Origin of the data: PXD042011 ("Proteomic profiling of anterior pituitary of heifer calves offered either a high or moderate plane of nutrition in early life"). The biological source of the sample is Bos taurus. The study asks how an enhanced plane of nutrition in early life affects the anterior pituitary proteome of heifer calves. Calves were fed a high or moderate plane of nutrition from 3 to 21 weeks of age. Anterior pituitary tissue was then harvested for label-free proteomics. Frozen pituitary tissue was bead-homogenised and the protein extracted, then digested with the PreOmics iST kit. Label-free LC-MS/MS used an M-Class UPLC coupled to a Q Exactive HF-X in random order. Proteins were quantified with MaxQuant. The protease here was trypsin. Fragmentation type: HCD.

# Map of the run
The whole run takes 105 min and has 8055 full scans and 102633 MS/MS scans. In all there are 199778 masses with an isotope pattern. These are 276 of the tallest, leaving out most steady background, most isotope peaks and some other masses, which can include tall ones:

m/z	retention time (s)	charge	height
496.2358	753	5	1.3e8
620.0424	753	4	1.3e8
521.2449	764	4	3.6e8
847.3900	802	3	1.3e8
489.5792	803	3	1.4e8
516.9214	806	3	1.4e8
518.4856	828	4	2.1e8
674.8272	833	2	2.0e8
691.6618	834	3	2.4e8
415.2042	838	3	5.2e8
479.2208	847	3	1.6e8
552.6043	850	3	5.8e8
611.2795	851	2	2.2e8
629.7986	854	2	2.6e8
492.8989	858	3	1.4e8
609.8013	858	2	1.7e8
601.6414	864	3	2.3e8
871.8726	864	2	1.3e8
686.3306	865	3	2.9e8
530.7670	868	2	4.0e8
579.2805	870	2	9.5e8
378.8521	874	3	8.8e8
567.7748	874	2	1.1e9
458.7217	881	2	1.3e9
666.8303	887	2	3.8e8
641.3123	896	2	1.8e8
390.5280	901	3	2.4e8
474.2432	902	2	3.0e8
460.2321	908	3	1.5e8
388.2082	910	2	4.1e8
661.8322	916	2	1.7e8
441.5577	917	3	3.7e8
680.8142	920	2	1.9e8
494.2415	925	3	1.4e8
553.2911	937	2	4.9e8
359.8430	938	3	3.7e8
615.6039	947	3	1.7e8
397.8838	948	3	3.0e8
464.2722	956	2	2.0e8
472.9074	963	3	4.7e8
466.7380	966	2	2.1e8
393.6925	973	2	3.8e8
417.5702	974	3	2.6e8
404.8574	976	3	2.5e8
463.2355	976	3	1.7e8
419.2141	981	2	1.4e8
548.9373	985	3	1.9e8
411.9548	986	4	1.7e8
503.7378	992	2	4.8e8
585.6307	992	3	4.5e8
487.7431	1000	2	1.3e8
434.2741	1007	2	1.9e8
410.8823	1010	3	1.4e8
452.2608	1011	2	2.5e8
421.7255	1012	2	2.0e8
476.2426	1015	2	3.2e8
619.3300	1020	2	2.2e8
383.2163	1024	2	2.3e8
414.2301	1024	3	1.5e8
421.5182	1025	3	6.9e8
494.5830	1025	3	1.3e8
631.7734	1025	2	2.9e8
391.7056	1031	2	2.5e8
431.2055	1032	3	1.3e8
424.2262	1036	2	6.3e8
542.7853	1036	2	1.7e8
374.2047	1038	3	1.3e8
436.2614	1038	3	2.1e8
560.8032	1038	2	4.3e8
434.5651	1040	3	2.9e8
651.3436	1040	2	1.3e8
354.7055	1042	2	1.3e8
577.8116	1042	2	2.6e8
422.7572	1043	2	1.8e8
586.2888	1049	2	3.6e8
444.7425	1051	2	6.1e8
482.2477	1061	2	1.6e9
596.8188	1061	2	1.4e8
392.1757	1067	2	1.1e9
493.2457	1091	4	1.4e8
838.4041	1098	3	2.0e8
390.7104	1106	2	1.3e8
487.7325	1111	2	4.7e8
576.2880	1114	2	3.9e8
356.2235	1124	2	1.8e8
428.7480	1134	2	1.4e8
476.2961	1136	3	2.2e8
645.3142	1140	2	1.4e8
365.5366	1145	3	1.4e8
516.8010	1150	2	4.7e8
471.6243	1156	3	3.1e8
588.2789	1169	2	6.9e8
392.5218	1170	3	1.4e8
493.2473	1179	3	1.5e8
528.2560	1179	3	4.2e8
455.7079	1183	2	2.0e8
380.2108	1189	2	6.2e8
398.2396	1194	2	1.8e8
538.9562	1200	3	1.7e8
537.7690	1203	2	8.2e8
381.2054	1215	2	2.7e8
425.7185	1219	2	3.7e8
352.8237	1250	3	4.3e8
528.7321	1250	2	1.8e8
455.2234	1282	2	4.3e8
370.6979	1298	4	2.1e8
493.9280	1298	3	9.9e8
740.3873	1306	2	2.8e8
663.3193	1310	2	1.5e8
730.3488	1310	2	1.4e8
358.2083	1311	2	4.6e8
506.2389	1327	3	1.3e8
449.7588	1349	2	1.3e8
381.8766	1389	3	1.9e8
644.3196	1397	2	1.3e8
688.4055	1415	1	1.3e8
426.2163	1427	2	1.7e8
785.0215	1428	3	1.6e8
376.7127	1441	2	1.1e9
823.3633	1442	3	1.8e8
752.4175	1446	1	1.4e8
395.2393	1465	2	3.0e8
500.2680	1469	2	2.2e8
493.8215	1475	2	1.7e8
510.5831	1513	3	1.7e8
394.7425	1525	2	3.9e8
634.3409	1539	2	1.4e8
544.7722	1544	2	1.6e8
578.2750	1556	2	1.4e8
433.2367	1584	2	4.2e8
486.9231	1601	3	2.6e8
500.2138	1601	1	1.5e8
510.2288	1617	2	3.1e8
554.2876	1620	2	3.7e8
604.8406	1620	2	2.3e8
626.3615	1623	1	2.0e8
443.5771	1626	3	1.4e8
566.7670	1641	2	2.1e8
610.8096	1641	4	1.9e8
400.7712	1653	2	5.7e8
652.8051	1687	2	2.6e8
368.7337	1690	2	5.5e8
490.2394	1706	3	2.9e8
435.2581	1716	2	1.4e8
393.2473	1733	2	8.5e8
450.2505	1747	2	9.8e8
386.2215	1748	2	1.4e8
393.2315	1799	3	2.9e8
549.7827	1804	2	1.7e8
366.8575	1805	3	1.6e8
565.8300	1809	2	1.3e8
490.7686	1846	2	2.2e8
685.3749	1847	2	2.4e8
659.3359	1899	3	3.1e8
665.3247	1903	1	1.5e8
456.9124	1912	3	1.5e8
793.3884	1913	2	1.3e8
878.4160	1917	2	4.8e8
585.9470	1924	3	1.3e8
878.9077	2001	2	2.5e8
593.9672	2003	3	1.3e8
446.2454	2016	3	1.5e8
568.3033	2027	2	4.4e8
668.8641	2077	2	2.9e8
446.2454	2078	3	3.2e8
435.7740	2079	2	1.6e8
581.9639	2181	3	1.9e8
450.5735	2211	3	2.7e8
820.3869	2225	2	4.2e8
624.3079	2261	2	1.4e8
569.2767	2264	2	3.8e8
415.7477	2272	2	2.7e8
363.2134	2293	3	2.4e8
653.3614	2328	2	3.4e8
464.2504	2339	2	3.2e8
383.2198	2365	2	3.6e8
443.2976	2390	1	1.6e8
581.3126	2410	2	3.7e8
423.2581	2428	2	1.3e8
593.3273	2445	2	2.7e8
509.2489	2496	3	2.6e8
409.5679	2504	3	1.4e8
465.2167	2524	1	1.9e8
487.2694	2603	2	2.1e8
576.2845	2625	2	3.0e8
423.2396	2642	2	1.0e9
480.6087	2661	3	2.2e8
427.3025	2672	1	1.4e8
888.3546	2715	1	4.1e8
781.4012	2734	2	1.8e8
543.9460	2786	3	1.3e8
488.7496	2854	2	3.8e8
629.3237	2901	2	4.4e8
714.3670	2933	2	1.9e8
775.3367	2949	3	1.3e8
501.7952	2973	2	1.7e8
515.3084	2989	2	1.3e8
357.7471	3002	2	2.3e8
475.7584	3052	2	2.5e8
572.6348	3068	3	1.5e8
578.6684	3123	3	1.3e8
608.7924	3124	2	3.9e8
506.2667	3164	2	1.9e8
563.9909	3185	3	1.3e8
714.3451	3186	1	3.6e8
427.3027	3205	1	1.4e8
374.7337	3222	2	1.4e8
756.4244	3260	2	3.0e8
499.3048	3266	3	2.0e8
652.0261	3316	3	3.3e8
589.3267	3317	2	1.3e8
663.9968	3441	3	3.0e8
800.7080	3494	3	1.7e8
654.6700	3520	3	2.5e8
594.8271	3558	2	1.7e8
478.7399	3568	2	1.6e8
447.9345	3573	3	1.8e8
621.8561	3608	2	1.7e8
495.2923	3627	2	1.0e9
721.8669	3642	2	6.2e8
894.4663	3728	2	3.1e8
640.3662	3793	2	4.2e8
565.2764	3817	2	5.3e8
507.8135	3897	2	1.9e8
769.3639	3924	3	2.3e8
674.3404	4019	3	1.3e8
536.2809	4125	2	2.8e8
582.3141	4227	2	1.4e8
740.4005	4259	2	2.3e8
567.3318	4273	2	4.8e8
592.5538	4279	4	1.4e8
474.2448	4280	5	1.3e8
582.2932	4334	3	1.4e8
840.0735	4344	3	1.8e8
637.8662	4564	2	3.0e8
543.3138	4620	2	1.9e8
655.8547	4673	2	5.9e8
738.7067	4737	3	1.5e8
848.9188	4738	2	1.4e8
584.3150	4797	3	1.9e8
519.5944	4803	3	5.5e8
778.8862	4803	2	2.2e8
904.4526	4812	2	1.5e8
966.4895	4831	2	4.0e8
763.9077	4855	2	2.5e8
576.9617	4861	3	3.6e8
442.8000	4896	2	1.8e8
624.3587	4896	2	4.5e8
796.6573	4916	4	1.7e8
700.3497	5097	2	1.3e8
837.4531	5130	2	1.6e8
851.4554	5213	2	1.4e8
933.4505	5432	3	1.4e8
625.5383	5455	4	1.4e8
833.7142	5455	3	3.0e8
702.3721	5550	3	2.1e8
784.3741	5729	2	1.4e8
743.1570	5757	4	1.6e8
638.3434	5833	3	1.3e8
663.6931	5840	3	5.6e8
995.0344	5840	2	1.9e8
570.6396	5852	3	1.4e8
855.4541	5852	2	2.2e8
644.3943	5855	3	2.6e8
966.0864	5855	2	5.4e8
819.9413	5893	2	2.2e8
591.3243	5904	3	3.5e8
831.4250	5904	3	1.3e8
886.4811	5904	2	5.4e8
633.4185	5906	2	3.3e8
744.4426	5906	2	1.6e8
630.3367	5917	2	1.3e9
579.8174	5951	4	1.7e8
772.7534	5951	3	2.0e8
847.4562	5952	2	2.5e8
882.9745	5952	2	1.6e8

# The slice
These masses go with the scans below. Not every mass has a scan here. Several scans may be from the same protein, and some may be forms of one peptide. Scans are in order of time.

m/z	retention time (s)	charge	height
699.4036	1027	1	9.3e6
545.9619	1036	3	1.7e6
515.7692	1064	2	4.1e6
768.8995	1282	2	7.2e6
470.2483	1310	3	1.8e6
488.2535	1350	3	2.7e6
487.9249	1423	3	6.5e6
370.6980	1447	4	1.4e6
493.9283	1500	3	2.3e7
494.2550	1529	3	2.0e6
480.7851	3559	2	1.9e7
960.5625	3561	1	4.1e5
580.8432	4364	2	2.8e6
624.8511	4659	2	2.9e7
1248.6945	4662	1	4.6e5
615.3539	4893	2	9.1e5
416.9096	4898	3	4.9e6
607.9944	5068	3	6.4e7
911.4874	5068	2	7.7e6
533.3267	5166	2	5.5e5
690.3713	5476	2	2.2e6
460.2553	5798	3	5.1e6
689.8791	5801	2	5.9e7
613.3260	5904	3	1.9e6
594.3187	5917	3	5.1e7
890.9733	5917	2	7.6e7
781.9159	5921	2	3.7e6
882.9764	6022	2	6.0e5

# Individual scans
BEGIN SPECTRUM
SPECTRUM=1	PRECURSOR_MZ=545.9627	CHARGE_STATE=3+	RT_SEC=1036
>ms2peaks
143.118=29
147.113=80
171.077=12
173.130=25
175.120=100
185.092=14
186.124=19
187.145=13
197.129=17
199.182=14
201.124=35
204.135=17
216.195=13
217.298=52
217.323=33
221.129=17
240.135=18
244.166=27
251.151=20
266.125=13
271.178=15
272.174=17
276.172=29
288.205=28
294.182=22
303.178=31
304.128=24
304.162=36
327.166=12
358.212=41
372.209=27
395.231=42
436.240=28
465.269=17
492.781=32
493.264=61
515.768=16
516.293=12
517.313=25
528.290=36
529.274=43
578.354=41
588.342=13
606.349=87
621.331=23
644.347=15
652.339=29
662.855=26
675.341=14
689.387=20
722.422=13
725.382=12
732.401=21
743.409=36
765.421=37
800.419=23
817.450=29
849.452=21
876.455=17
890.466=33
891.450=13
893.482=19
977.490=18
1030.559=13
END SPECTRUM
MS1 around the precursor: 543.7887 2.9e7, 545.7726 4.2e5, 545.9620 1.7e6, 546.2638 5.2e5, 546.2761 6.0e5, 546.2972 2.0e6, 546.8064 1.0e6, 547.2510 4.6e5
Fragment assignments: 147.113 (y1); 276.172 (y2-H2O); 294.182 (y2); 372.209 (b6^2+); 395.231 (y3); 436.240 (b7^2+); 465.269 (a4); 492.781 (b8^2+); 493.264 (b4); 515.768 (y9^2+); 528.290 (b9^2+); 578.354 (a5); 588.342 (b5-H2O); 606.349 (b5); 621.331 (b11^2+); 652.339 (y6); 662.855 (b12-H2O^2+); 743.409 (b6); 765.421 (y7); 876.455 (y8-NH3); 893.482 (y8)
Matches:
- RAQHLHQLAADTFK (almost certain)
Source protein: Somatotropin (GH1, P01246)

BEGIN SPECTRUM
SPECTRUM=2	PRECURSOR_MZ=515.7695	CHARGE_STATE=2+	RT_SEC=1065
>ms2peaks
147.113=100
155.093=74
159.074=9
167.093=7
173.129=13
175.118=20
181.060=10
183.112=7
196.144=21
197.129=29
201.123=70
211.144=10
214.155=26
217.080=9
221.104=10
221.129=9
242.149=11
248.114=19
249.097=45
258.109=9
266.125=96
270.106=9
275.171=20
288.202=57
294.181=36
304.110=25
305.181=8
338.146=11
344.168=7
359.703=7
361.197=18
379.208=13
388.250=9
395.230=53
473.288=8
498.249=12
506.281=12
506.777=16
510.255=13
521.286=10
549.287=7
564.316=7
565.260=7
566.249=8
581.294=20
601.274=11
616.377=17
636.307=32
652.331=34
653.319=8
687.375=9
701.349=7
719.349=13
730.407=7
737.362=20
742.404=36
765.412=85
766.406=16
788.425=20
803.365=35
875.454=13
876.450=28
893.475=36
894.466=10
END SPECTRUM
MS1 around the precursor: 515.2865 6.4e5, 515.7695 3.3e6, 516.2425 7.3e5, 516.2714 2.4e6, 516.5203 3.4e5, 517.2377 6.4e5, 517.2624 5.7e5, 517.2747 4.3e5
Relative to scan 1, the neutral mass is about 605.34 Da lighter. Shared peaks include scan 1's y1, y2, y3, y6, y7 and y8.
Fragment assignments: 147.113 (y1); 214.155 (int QL-CO); 242.149 (int QL); 248.114 (b2-H2O); 249.097 (b2-NH3); 258.109 (int AAD); 266.125 (b2); 294.181 (y2); 361.197 (b3-H2O); 379.208 (b3); 395.230 (y3); 510.255 (y4); 521.286 (b5); 581.294 (y5); 636.307 (b6); 652.331 (y6); 719.349 (b7-H2O); 737.362 (b7); 765.412 (y7); 875.454 (y8-H2O); 876.450 (y8-NH3); 893.475 (y8)
Matches:
- HQLAADTFK (almost certain)
Source protein: Somatotropin (GH1, P01246)

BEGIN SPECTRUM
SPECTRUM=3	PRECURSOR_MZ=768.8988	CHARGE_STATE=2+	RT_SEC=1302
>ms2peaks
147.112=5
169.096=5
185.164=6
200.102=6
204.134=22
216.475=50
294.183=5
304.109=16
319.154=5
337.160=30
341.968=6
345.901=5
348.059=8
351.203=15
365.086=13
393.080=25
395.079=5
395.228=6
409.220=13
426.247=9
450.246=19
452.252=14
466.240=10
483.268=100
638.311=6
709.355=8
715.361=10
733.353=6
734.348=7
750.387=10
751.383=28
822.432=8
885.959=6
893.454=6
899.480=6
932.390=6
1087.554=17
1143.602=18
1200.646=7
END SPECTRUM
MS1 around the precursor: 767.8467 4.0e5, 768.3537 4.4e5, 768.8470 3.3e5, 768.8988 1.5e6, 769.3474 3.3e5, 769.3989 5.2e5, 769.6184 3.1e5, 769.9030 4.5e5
Fragment assignments: 200.102 (b2); 204.134 (y1); 319.154 (b3-H2O); 337.160 (b3); 351.203 (y2); 450.246 (b4); 452.252 (y3); 638.311 (y5); 709.355 (y6); 715.361 (b6); 822.432 (y7); 899.480 (b8); 1087.554 (y9); 1200.646 (y10)
Matches:
- AQHLHQLAADTFK(+57.02) (about even)
- AQHLHQLAAD(+57.02)TFK (less likely)
Same sequence; the site is what is uncertain.
Source protein: Somatotropin (GH1, P01246), if the peptide is right

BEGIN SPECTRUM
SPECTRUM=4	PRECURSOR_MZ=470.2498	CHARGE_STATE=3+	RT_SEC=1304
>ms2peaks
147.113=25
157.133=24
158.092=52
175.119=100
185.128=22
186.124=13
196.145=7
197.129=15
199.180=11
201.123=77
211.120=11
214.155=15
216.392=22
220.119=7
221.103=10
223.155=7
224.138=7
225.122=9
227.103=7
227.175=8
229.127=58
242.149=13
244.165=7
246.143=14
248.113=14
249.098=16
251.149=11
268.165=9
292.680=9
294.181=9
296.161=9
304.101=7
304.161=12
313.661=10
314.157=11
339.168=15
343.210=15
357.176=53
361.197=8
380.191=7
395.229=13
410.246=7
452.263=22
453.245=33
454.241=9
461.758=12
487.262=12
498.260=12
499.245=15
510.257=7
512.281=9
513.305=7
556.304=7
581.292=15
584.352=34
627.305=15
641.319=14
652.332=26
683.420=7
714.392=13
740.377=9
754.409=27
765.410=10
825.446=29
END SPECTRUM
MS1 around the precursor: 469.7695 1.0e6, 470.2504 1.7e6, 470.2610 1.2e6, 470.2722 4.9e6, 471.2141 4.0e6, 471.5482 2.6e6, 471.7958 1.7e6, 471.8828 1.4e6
Against scan 1, this peptide measures about 227.14 Da lighter. Recurring here: that scan's y1, y2, y3, y6 and y7.
Fragment assignments: 147.113 (y1); 248.113 (b2-H2O); 249.098 (b2-NH3); 294.181 (y2); 313.661 (b5-H2O^2+); 314.157 (b5-NH3^2+); 361.197 (b3-H2O); 395.229 (y3); 498.260 (b4-H2O); 499.245 (b4-NH3); 510.257 (y4); 581.292 (y5); 627.305 (b5-NH3); 652.332 (y6); 740.377 (b6-NH3); 765.410 (y7)
Matches:
- QHLHQLAADTFK (almost certain)
Source protein: Somatotropin (GH1, P01246)

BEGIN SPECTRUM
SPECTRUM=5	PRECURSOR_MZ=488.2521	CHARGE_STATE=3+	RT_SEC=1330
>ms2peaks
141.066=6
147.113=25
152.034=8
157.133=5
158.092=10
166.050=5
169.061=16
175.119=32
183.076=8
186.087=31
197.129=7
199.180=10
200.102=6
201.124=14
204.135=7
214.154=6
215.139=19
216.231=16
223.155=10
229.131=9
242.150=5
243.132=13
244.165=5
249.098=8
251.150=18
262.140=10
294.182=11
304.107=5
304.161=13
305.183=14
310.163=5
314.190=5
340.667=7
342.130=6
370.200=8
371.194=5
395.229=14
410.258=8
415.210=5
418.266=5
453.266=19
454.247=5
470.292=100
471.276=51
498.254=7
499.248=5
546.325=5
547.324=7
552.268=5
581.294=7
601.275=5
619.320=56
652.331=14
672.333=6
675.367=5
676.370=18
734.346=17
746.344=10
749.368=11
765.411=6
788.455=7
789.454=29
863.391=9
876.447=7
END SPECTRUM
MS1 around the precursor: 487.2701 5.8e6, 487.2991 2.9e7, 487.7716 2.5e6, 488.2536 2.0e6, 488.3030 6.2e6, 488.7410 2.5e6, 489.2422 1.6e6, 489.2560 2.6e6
Fragment assignments: 147.113 (y1); 166.050 (b2-NH3); 183.076 (b2); 294.182 (y2); 340.667 (b6-H2O^2+); 395.229 (y3); 415.210 (b4-H2O); 552.268 (b5-H2O); 581.294 (y5); 652.331 (y6); 765.411 (y7); 876.447 (y8-NH3)
Matches:
- AQ(-17.03)HLHQLAADTFK (less likely)
- AQHLHQ(-17.03)LAADTFK (less likely)
Same sequence; the site is what is uncertain.
Source protein: Somatotropin (GH1, P01246), if the peptide is right

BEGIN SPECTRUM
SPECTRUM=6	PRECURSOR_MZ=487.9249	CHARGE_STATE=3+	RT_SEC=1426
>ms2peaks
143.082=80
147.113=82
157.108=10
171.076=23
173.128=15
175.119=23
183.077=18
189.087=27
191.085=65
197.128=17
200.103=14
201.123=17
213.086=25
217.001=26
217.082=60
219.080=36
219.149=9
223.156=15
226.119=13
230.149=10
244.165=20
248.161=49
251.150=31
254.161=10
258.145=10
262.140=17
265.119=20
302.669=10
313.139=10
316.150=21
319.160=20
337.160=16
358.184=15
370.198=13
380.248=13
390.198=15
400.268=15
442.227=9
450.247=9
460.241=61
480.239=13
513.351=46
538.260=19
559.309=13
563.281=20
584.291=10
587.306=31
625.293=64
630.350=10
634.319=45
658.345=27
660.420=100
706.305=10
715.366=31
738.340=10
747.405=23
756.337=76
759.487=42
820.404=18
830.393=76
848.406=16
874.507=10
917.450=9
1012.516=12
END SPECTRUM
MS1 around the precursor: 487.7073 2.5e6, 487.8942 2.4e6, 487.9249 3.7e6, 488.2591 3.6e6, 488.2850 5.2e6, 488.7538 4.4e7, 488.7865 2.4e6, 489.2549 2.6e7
Relative to scan 4, this peptide measures about 53.03 Da heavier. The peaks in common include scan 4's y1. Shifted by that mass: scan 4's y4 to 563.281 (y5 here), y5 to 634.319 (y6 here).
Fragment assignments: 147.113 (y1); 183.077 (b2-NH3); 200.103 (b2); 337.160 (b3); 358.184 (b6^2+); 450.247 (b4); 559.309 (a5); 563.281 (y5); 587.306 (b5); 634.319 (y6); 715.366 (b6); 747.405 (y7); 1012.516 (y9)
Matches:
- AQHLHQLAAD(-18.01)TFK (about even)
- AQHLHQLAADT(-18.01)FK (less likely)
Same sequence; the site is what is uncertain.
Source protein: Somatotropin (GH1, P01246)

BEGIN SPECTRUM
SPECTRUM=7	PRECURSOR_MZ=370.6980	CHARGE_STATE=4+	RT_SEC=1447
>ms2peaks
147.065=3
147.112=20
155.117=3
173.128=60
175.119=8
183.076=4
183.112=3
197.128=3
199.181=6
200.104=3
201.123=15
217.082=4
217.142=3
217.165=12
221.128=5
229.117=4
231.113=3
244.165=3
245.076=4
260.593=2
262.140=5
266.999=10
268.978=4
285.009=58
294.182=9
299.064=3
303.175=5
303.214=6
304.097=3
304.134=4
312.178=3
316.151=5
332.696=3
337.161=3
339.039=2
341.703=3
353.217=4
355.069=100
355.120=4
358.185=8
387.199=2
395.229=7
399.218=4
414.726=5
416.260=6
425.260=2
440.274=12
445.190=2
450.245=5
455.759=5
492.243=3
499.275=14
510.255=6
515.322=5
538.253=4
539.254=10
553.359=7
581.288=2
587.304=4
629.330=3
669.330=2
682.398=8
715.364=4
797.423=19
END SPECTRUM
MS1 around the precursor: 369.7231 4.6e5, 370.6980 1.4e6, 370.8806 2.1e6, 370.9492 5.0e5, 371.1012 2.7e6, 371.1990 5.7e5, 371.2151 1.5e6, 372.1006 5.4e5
Relative to scan 4, the neutral mass is about 71.04 Da heavier. The peaks in common include that scan's y1, y2, y3, y4 and y5.
Fragment assignments: 147.112 (y1); 183.076 (b2-NH3); 200.104 (b2); 294.182 (y2); 337.161 (b3); 358.185 (b6^2+); 395.229 (y3); 414.726 (b7^2+); 450.245 (b4); 492.243 (y4-H2O); 510.255 (y4); 581.288 (y5); 587.304 (b5); 715.364 (b6)
Matches:
- AQHLHQLAADTFK (almost certain)
Source protein: Somatotropin (GH1, P01246)
Apparently also in the isolation window: LSLDELHRK, charge 3, m/z 370.88; its peaks: 201.123 (b2); 303.214 (y2); 440.274 (y3); 553.359 (y4); 682.398 (y5); 797.423 (y6)

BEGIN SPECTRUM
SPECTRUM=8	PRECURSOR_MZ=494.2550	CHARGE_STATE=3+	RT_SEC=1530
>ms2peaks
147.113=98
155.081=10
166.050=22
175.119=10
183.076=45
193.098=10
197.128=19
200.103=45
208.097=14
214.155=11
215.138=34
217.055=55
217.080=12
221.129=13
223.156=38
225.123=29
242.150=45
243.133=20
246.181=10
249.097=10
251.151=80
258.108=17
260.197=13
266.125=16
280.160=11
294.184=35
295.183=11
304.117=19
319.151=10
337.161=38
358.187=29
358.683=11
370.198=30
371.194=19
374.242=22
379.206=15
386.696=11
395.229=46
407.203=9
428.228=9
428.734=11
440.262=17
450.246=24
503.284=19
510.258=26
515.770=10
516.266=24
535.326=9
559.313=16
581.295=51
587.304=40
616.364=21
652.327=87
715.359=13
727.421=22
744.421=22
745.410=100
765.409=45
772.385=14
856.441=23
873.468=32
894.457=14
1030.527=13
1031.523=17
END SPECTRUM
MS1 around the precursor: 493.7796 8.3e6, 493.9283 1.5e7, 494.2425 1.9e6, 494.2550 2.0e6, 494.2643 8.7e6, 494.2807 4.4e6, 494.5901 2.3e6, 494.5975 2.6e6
Relative to scan 7, this peptide measures about 0.98 Da heavier. The peaks in common include that scan's b3, b4, b5, y1, y2, y3, y4 and y5. Shifted by that mass, divided by the ion's charge: scan 7's b6^2+ to 358.683.
Fragment assignments: 147.113 (y1); 183.076 (b2-NH3); 200.103 (b2); 258.108 (int AAD); 294.184 (y2); 319.151 (b3-H2O); 337.161 (b3); 358.683 (b6^2+); 371.194 (int LAAD); 379.206 (int QHL); 395.229 (y3); 450.246 (b4); 510.258 (y4); 516.266 (y9^2+); 559.313 (a5); 581.295 (y5); 587.304 (b5); 652.327 (y6); 765.409 (y7); 894.457 (y8); 1031.523 (y9)
Matches:
- AQHLHQ(+0.98)LAADTFK (highly likely)
- AQHLHQLAADTFK selected as M+1 (less likely)
Either deamidation, or the instrument picked a heavier isotope.
Source protein: Somatotropin (GH1, P01246)

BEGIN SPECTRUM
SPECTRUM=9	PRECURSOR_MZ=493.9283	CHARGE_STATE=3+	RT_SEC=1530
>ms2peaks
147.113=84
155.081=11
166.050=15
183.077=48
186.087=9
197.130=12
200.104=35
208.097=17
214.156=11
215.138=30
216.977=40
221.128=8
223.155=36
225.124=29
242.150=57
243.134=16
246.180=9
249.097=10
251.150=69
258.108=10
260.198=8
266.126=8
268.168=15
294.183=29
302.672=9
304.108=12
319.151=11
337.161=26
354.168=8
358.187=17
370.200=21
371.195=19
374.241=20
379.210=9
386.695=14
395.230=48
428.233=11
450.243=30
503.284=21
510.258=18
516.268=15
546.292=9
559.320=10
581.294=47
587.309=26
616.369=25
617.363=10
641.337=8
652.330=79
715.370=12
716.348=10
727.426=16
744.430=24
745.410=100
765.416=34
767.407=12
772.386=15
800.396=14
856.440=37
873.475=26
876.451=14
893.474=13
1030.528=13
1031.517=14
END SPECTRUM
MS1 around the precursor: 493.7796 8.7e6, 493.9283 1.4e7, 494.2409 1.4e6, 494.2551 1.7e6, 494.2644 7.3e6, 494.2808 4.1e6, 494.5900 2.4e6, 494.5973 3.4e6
The same neutral mass as scan 7, at another charge. Shared peaks include scan 7's b5, b6, b6^2+, y1, y2, y3, y4 and y5.
Fragment assignments: 147.113 (y1); 183.077 (b2-NH3); 200.104 (b2); 258.108 (int AAD); 294.183 (y2); 319.151 (b3-H2O); 337.161 (b3); 358.187 (b6^2+); 379.210 (int QHL); 395.230 (y3); 450.243 (b4); 510.258 (y4); 516.268 (int QHLH); 581.294 (y5); 587.309 (b5); 652.330 (y6); 715.370 (b6); 765.416 (y7); 876.451 (y8-NH3); 893.474 (y8); 1030.528 (y9)
Matches:
- AQHLHQLAADTFK (almost certain)
Source protein: Somatotropin (GH1, P01246)
Apparently also in the isolation window: LQELEGAVK, charge 2, m/z 493.78; its peaks: 242.150 (b2); 246.180 (y2); 371.195 (b3); 374.241 (y4); 503.284 (y5); 616.369 (y6); 745.410 (y7); 873.475 (y8)

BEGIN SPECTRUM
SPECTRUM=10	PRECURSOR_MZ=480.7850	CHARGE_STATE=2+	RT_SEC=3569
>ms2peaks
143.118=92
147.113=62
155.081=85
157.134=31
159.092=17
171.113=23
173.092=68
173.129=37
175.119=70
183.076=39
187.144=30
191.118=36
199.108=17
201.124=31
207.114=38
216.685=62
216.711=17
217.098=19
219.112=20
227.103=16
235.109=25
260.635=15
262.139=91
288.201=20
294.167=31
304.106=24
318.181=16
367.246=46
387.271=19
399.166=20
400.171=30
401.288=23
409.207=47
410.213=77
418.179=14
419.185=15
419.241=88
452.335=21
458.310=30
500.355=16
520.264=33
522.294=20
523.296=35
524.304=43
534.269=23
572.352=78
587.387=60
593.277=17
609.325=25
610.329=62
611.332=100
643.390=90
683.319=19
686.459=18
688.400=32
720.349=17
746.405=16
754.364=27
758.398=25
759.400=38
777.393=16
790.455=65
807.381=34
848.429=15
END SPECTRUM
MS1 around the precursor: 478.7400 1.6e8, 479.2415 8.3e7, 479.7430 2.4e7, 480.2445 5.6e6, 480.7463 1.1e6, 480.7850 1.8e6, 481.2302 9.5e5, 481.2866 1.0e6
Fragment assignments: 143.118 (a2); 171.113 (b2); 175.119 (y1); 288.201 (y2); 318.181 (b3); 387.271 (y3); 458.310 (y4); 572.352 (y5); 643.390 (y6); 790.455 (y7)
Matches:
- GLFANAVLR (almost certain)
Source protein: Somatotropin (GH1, P01246)

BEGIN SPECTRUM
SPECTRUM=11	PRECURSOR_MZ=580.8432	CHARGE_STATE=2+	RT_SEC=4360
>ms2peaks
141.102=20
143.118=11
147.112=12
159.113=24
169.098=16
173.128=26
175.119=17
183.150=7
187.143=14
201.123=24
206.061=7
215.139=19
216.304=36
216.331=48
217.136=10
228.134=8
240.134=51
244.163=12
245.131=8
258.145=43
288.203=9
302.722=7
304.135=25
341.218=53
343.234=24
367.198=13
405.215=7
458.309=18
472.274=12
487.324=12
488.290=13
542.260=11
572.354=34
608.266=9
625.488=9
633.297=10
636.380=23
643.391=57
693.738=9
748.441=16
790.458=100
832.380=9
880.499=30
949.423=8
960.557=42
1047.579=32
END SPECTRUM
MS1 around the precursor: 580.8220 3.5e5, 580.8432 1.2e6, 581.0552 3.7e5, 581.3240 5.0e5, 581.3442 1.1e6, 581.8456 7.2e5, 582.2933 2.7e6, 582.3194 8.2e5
Against scan 10, this peptide measures about 200.12 Da heavier. The peaks in common include scan 10's y1, y2, y4, y5, y6 and y7.
Fragment assignments: 173.128 (a2); 175.119 (y1); 201.123 (b2); 240.134 (b3-H2O); 258.145 (b3); 288.203 (y2); 405.215 (int SGLF); 458.309 (y4); 472.274 (y9-NH3^2+); 572.354 (y5); 643.391 (y6); 790.458 (y7); 960.557 (y9)
Matches:
- LSGLFANAVLR (almost certain)
Source protein: Somatotropin (GH1, P01246)

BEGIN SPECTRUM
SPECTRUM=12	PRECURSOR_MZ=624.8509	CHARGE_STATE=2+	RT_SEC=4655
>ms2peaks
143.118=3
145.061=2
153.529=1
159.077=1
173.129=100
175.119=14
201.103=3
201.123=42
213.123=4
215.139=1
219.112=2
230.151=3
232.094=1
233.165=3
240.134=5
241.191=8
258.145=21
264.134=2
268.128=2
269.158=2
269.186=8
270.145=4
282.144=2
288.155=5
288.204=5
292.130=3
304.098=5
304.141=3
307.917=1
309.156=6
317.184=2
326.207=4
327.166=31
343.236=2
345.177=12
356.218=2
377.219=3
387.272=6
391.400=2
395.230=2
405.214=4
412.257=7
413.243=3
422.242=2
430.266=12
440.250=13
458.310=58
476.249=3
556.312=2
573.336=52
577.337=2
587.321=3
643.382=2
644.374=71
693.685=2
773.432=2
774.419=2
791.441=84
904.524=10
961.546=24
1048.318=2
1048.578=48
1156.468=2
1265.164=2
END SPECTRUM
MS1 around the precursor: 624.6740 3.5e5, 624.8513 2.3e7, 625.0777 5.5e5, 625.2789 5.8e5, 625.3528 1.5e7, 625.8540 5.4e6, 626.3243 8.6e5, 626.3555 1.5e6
Relative to scan 11, the neutral mass is about 88.02 Da heavier. The peaks in common include that scan's y1, y2 and y4. Shifted by that mass: scan 11's y9 to 1048.578 (y10 here).
Fragment assignments: 145.061 (int SG); 173.129 (a2); 175.119 (y1); 201.123 (b2); 219.112 (int FA); 240.134 (int LSG-H2O); 258.145 (int LSG); 270.145 (b3-H2O); 288.155 (b3); 288.204 (y2); 317.184 (a4); 327.166 (b4-H2O); 345.177 (b4); 387.272 (y3); 405.214 (int SGLF); 440.250 (b5-H2O); 458.310 (y4); 556.312 (y5-NH3); 573.336 (y5); 587.321 (b6-H2O); 644.374 (y6); 774.419 (y7-NH3); 791.441 (y7); 904.524 (y8); 961.546 (y9); 1048.578 (y10)
Matches:
- SLSGLFAN(+0.98)AVLR (almost certain)
Source protein: Somatotropin (GH1, P01246)

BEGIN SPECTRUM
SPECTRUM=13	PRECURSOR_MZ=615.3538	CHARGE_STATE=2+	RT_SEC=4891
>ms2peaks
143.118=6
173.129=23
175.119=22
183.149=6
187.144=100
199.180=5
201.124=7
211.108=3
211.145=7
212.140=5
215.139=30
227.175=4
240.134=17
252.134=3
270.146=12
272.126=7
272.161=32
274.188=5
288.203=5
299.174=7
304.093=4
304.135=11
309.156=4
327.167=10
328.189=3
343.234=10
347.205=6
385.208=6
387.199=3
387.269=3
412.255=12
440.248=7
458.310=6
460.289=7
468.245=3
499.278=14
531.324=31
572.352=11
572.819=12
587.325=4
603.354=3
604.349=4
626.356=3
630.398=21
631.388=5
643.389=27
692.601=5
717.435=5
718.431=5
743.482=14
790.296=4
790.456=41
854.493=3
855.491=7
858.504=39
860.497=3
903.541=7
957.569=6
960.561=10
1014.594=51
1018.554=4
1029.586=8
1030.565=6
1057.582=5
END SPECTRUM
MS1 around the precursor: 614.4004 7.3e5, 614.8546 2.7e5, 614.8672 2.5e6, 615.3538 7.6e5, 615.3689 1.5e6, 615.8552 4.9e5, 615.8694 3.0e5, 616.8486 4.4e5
Compared with scan 12, this peptide measures about 18.99 Da lighter. Shared peaks include that scan's b2, y1, y2, y3 and y4. Shifted by that mass: scan 12's y10 to 1029.586.
Fragment assignments: 173.129 (a2); 175.119 (y1); 201.124 (b2); 240.134 (int LS(-18.01)G); 252.134 (b3-H2O); 270.146 (b3); 288.203 (y2); 299.174 (a4); 309.156 (b4-H2O); 327.167 (b4); 387.269 (y3); 412.255 (a5); 440.248 (b5); 458.310 (y4); 572.352 (y5); 587.325 (b6); 626.356 (y6-NH3); 643.389 (y6); 790.456 (y7); 903.541 (y8); 960.561 (y9); 1029.586 (y10)
Matches:
- SLS(-18.01)GLFANAVLR (highly likely)
- S(-18.01)LSGLFANAVLR (less likely)
Same sequence; the site is what is uncertain.
Source protein: Somatotropin (GH1, P01246)

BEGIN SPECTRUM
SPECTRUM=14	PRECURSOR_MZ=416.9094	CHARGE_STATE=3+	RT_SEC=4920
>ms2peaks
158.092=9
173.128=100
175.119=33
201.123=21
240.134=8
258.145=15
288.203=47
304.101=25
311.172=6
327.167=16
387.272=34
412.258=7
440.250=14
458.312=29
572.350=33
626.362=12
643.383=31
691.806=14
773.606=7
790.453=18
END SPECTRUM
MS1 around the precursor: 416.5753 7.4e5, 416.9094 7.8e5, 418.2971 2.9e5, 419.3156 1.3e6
Fragment assignments: 158.092 (y1-NH3); 173.128 (a2); 175.119 (y1); 201.123 (b2); 240.134 (int LSG-H2O); 258.145 (int LSG); 288.203 (y2); 327.167 (b4-H2O); 387.272 (y3); 440.250 (b5-H2O); 458.312 (y4); 572.350 (y5); 626.362 (y6-NH3); 643.383 (y6); 790.453 (y7)
Matches:
- SLSGLFANAVLR selected as M+1 (almost certain)
Source protein: Somatotropin (GH1, P01246)

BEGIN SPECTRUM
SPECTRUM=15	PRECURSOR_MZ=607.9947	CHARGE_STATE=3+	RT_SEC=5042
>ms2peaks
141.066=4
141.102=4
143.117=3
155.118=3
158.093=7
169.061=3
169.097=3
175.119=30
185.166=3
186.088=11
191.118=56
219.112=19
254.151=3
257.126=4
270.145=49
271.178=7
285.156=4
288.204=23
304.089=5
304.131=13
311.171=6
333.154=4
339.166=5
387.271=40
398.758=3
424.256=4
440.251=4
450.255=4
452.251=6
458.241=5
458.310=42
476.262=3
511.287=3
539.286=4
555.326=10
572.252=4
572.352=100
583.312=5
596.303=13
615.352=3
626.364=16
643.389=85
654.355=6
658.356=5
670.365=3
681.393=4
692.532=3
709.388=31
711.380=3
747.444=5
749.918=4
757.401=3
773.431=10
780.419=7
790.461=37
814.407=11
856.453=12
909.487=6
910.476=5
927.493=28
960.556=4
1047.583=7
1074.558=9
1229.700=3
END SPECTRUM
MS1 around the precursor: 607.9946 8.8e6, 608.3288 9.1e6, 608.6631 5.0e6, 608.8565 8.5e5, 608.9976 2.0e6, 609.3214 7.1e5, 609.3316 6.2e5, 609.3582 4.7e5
Against scan 11, the neutral mass is about 661.29 Da heavier. Shared peaks include scan 11's y1, y2, y4, y5, y6, y7 and y9.
Fragment assignments: 141.102 (int PA-CO); 158.093 (y1-NH3); 169.097 (int PA); 175.119 (y1); 186.088 (int AN); 191.118 (int AF-CO); 219.112 (int AF); 257.126 (int ANA); 271.178 (y2-NH3); 285.156 (int NAV); 288.204 (y2); 333.154 (int FAN); 387.271 (y3); 458.310 (y4); 555.326 (y5-NH3); 572.352 (y5); 615.352 (y12-H2O^2+); 626.364 (y6-NH3); 643.389 (y6); 773.431 (y7-NH3); 790.461 (y7); 960.556 (y9); 1047.583 (y10); 1229.700 (y12-H2O)
Matches:
- GAFPAMSLSGLFANAVLR (almost certain)
Source protein: Somatotropin (GH1, P01246)

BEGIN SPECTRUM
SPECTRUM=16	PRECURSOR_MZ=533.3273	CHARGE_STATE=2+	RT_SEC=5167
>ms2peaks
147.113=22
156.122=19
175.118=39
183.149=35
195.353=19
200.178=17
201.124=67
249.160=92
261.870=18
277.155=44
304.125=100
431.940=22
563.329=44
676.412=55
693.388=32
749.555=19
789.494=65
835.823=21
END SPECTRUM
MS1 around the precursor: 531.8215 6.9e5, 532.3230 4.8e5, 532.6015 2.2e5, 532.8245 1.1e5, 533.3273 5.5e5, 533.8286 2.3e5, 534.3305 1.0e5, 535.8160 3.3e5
Fragment assignments: 175.118 (y1); 249.160 (a2); 277.155 (b2); 563.329 (y4); 676.412 (y5); 789.494 (y6)
Matches:
- IYILFLQR (almost certain)
Source protein: DDHD domain containing 2 (DDHD2, A0AAA9SFI1)

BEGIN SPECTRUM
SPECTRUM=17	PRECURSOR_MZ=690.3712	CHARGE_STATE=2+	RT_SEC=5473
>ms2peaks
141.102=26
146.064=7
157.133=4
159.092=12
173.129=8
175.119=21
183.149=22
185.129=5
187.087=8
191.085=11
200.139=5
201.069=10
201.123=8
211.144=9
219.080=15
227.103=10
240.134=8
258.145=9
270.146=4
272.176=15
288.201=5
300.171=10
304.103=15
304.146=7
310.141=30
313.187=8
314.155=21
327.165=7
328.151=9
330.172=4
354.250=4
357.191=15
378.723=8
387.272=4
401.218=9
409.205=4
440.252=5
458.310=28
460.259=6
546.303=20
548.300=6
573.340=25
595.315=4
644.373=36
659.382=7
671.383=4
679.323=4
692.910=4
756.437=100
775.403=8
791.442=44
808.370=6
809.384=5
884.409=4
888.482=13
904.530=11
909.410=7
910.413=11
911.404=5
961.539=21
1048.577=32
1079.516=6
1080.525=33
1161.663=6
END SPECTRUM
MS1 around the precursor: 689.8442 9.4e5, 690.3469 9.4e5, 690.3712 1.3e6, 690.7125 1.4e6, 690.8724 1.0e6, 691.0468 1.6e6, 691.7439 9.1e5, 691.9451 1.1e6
Compared with scan 12, the neutral mass is about 131.04 Da heavier. Shared peaks include scan 12's y3, y4, y5, y6, y7, y8, y9 and y10.
Fragment assignments: 175.119 (y1); 191.085 (a2); 201.069 (b2-H2O); 219.080 (b2); 240.134 (int LSG-H2O); 258.145 (int LSG); 288.201 (y2); 314.155 (b3-H2O); 387.272 (y3); 458.310 (y4); 573.340 (y5); 644.373 (y6); 791.442 (y7); 904.530 (y8); 961.539 (y9); 1048.577 (y10); 1161.663 (y11)
Matches:
- MSLSGLFAN(+0.98)AVLR (almost certain)
Source protein: Somatotropin (GH1, P01246)

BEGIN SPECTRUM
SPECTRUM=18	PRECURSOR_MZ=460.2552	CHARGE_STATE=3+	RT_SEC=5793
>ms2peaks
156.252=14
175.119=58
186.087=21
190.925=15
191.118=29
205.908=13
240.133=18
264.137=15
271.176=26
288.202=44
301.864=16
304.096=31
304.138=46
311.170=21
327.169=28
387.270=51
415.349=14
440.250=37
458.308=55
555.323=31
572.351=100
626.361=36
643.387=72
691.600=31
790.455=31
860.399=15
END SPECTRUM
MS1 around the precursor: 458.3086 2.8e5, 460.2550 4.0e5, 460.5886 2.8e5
Compared with scan 17, the neutral mass is about 0.98 Da lighter. Recurring here: scan 17's y1, y2, y3 and y4. Shifted by that mass: scan 17's y5 to 572.351, y6 to 643.387, y7 to 790.455.
Fragment assignments: 175.119 (y1); 186.087 (int AN); 271.176 (y2-NH3); 288.202 (y2); 387.270 (y3); 458.308 (y4); 555.323 (y5-NH3); 572.351 (y5); 626.361 (y6-NH3); 643.387 (y6); 790.455 (y7)
Matches:
- MSLSGLFANAVLR (almost certain)
Source protein: Somatotropin (GH1, P01246)

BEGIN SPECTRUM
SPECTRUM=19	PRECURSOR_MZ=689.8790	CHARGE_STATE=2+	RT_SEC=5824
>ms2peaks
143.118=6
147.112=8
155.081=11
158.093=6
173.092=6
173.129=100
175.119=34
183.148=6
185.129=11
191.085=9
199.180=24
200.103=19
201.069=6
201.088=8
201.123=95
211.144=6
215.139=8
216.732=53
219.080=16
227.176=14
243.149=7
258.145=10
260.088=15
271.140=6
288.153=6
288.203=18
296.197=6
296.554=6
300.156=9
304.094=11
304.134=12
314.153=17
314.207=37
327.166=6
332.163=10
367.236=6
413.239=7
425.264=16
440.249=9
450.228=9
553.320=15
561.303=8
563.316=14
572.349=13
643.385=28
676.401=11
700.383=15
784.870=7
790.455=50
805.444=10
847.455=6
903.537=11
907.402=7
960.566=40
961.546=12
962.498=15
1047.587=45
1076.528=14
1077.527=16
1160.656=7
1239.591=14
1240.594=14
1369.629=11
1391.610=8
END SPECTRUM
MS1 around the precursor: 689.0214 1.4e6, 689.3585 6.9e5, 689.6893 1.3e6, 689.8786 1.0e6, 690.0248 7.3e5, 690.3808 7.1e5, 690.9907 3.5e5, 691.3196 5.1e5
Same neutral mass as scan 18, in a different charge state. Shared peaks include scan 18's y1, y2, y5, y6 and y7.
Fragment assignments: 158.093 (y1-NH3); 175.119 (y1); 191.085 (a2); 201.069 (b2-H2O); 219.080 (b2); 258.145 (int LSG); 288.153 (int SLS); 288.203 (y2); 314.153 (b3-H2O); 332.163 (b3); 572.349 (y5); 643.385 (y6); 790.455 (y7); 903.537 (y8); 960.566 (y9); 1047.587 (y10); 1160.656 (y11)
Matches:
- MSLSGLFANAVLR (almost certain)
Source protein: Somatotropin (GH1, P01246)
Apparently also in the isolation window: SLLLAGAAEYDNFFQHLR, charge 3, m/z 689.02; its peaks: 201.123 (b2); 314.207 (b3); 425.264 (y3); 553.320 (y4); 700.383 (y5); 847.455 (y6); 1076.528 (y8); 1239.591 (y9)

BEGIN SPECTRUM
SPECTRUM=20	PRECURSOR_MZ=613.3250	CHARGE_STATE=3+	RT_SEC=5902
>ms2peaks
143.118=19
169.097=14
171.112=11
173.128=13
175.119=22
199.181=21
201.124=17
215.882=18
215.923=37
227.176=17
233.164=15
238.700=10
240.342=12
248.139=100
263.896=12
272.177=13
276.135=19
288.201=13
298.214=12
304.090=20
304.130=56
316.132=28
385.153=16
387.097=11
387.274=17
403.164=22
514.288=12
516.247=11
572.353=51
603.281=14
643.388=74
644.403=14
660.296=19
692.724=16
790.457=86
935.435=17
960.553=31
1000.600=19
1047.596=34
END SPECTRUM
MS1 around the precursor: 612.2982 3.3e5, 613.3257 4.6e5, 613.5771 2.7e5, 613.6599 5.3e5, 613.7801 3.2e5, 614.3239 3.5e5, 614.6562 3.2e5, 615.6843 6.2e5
Relative to scan 15, the neutral mass is about 15.99 Da heavier. Shared peaks include that scan's y1, y2, y3, y5, y6, y7, y9 and y10.
Fragment assignments: 143.118 (int GL-CO); 169.097 (int PA); 171.112 (int GL); 173.128 (int SL-CO); 175.119 (y1); 201.124 (int SL); 248.139 (a3); 276.135 (b3); 288.201 (y2); 316.132 (int PAM(+15.99)); 387.274 (y3); 403.164 (int PAM(+15.99)S); 516.247 (int PAM(+15.99)SL); 572.353 (y5); 603.281 (int PAM(+15.99)SLS); 643.388 (y6); 790.457 (y7); 935.435 (b10); 960.553 (y9); 1047.596 (y10)
Matches:
- GAFPAM(+15.99)SLSGLFANAVLR (about even)
- GAFP(+15.99)AMSLSGLFANAVLR (about even)
Same sequence; the site is what is uncertain.
Source protein: Somatotropin (GH1, P01246)

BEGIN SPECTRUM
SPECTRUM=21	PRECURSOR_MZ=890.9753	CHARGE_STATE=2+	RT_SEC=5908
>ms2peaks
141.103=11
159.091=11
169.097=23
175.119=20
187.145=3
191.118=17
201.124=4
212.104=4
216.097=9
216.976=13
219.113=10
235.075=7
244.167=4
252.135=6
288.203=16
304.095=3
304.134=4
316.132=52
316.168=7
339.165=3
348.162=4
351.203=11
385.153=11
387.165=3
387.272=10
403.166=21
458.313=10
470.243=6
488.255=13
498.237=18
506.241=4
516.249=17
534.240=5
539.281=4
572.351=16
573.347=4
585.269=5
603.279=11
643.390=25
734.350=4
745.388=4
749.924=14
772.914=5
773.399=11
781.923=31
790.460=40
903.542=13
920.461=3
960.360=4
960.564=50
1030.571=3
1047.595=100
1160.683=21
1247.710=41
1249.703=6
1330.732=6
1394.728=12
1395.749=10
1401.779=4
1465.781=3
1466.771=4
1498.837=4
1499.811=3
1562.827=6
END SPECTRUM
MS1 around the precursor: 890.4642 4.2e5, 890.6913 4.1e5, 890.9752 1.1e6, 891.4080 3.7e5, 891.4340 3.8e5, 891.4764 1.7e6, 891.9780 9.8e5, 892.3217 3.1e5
Relative to scan 15, the neutral mass is about 41.03 Da lighter. Recurring here: scan 15's y2, y3, y4, y5, y6, y7, y9 and y10.
Fragment assignments: 141.103 (int PA-CO); 169.097 (int PA); 175.119 (y1); 191.118 (a2); 201.124 (int SL); 219.113 (b2); 235.075 (int M(+15.99)S); 288.203 (y2); 316.132 (int PAM(+15.99)); 316.168 (b3); 348.162 (int M(+15.99)SL); 387.272 (y3); 403.166 (int PAM(+15.99)S); 458.313 (y4); 470.243 (b5-CH4SO); 506.241 (a5); 516.249 (int PAM(+15.99)SL); 534.240 (b5); 572.351 (y5); 603.279 (int PAM(+15.99)SLS); 643.390 (y6); 734.350 (b7); 749.924 (y15-CH4SO^2+); 772.914 (y15-H2O^2+); 781.923 (y15^2+); 790.460 (y7); 903.542 (y8); 960.564 (y9); 1030.571 (y10-NH3); 1047.595 (y10); 1160.683 (y11); 1247.710 (y12); 1401.779 (y14-CH4SO); 1465.781 (y14); 1498.837 (y15-CH4SO); 1562.827 (y15)
Matches:
- AFPAM(+15.99)SLSGLFANAVLR (almost certain)
Source protein: Somatotropin (GH1, P01246)

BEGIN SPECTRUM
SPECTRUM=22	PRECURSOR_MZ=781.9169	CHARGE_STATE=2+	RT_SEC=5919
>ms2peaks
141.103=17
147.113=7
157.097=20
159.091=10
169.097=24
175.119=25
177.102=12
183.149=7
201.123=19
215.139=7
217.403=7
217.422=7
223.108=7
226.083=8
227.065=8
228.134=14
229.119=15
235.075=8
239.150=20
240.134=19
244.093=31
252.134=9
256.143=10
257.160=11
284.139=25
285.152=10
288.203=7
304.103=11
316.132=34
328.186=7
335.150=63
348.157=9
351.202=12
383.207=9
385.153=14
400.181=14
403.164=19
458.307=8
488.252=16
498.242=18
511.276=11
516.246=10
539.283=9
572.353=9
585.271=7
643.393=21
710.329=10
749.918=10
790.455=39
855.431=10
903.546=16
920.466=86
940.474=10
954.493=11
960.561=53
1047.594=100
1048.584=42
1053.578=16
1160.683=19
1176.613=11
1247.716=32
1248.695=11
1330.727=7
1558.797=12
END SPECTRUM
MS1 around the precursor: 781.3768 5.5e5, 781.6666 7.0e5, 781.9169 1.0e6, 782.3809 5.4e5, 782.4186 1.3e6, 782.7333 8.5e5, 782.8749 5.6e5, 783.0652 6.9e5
Compared with scan 21, this peptide measures about 218.12 Da lighter. Shared peaks include scan 21's y5, y6, y7, y8, y9, y10, y11 and y12. Moved by the same mass: scan 21's b5 to 316.132 (b3 here), b7 to 516.246 (b5 here).
Fragment assignments: 141.103 (a2); 169.097 (b2); 175.119 (y1); 201.123 (int SL); 235.075 (int M(+15.99)S); 252.134 (b3-CH4SO); 288.203 (y2); 316.132 (b3); 348.157 (int M(+15.99)SL); 385.153 (b4-H2O); 403.164 (b4); 458.307 (y4); 488.252 (a5); 498.242 (b5-H2O); 516.246 (b5); 539.283 (b6-CH4SO); 572.353 (y5); 585.271 (b6-H2O); 643.393 (y6); 749.918 (parent-CH4SO^2+); 790.455 (y7); 903.546 (y8); 920.466 (b9); 960.561 (y9); 1047.594 (y10); 1160.683 (y11); 1247.716 (y12)
Matches:
- PAM(+15.99)SLSGLFANAVLR (highly likely)
Source protein: Somatotropin (GH1, P01246)

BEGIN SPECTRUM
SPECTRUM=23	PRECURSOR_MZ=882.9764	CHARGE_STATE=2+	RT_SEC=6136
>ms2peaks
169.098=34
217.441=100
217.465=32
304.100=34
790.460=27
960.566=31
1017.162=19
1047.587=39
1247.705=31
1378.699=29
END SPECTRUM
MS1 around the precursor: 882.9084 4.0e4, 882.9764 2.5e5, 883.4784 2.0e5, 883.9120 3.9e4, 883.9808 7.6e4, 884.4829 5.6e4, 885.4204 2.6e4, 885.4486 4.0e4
Against scan 21, the neutral mass is about 16.00 Da lighter. Shared peaks include that scan's y7, y9, y10 and y12.
Fragment assignments: 169.098 (int PA); 790.460 (y7); 960.566 (y9); 1047.587 (y10); 1247.705 (y12); 1378.699 (b14)
Matches:
- AFPAMSLSGLFANAVLR (highly likely)
Source protein: Somatotropin (GH1, P01246)

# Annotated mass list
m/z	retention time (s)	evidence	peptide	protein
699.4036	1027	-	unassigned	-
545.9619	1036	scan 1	RAQHLHQLAADTFK	GH1
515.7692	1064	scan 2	HQLAADTFK	GH1
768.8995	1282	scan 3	AQHLHQLAADTFK(+57.02) (uncertain)	GH1, if the peptide is right
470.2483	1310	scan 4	QHLHQLAADTFK	GH1
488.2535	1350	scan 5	AQ(-17.03)HLHQLAADTFK (only a guess)	GH1, if the peptide is right
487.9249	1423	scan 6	AQHLHQLAAD(-18.01)TFK (site uncertain)	GH1
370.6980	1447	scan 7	AQHLHQLAADTFK	GH1
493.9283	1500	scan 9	AQHLHQLAADTFK	GH1
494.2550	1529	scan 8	AQHLHQ(+0.98)LAADTFK	GH1
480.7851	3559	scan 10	GLFANAVLR	GH1
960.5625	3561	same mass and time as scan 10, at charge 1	GLFANAVLR	GH1
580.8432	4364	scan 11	LSGLFANAVLR	GH1
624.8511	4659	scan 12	SLSGLFAN(+0.98)AVLR	GH1
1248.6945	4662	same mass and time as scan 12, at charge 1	SLSGLFAN(+0.98)AVLR	GH1
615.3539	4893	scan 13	SLS(-18.01)GLFANAVLR (site uncertain)	GH1
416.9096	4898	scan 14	SLSGLFANAVLR selected as M+1	GH1
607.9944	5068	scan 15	GAFPAMSLSGLFANAVLR	GH1
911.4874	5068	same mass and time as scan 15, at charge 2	GAFPAMSLSGLFANAVLR	GH1
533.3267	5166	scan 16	IYILFLQR	DDHD2
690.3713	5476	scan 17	MSLSGLFAN(+0.98)AVLR	GH1
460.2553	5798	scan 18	MSLSGLFANAVLR	GH1
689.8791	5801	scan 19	MSLSGLFANAVLR	GH1
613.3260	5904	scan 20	GAFPAM(+15.99)SLSGLFANAVLR (site uncertain)	GH1
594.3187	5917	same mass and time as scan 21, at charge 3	AFPAM(+15.99)SLSGLFANAVLR	GH1
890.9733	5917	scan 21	AFPAM(+15.99)SLSGLFANAVLR	GH1
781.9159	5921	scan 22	PAM(+15.99)SLSGLFANAVLR	GH1
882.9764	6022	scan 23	AFPAMSLSGLFANAVLR	GH1

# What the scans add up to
- Scans 1, 2, 4, 6, 7, 8, 9, 10, 11, 12, 13, 14, 15, 17, 18, 19, 20, 21, 22 and 23: 11 peptides of Somatotropin (GH1, P01246). These scans cover residues 26-56 of its 217 residues. Scans 3 and 5 may belong here too.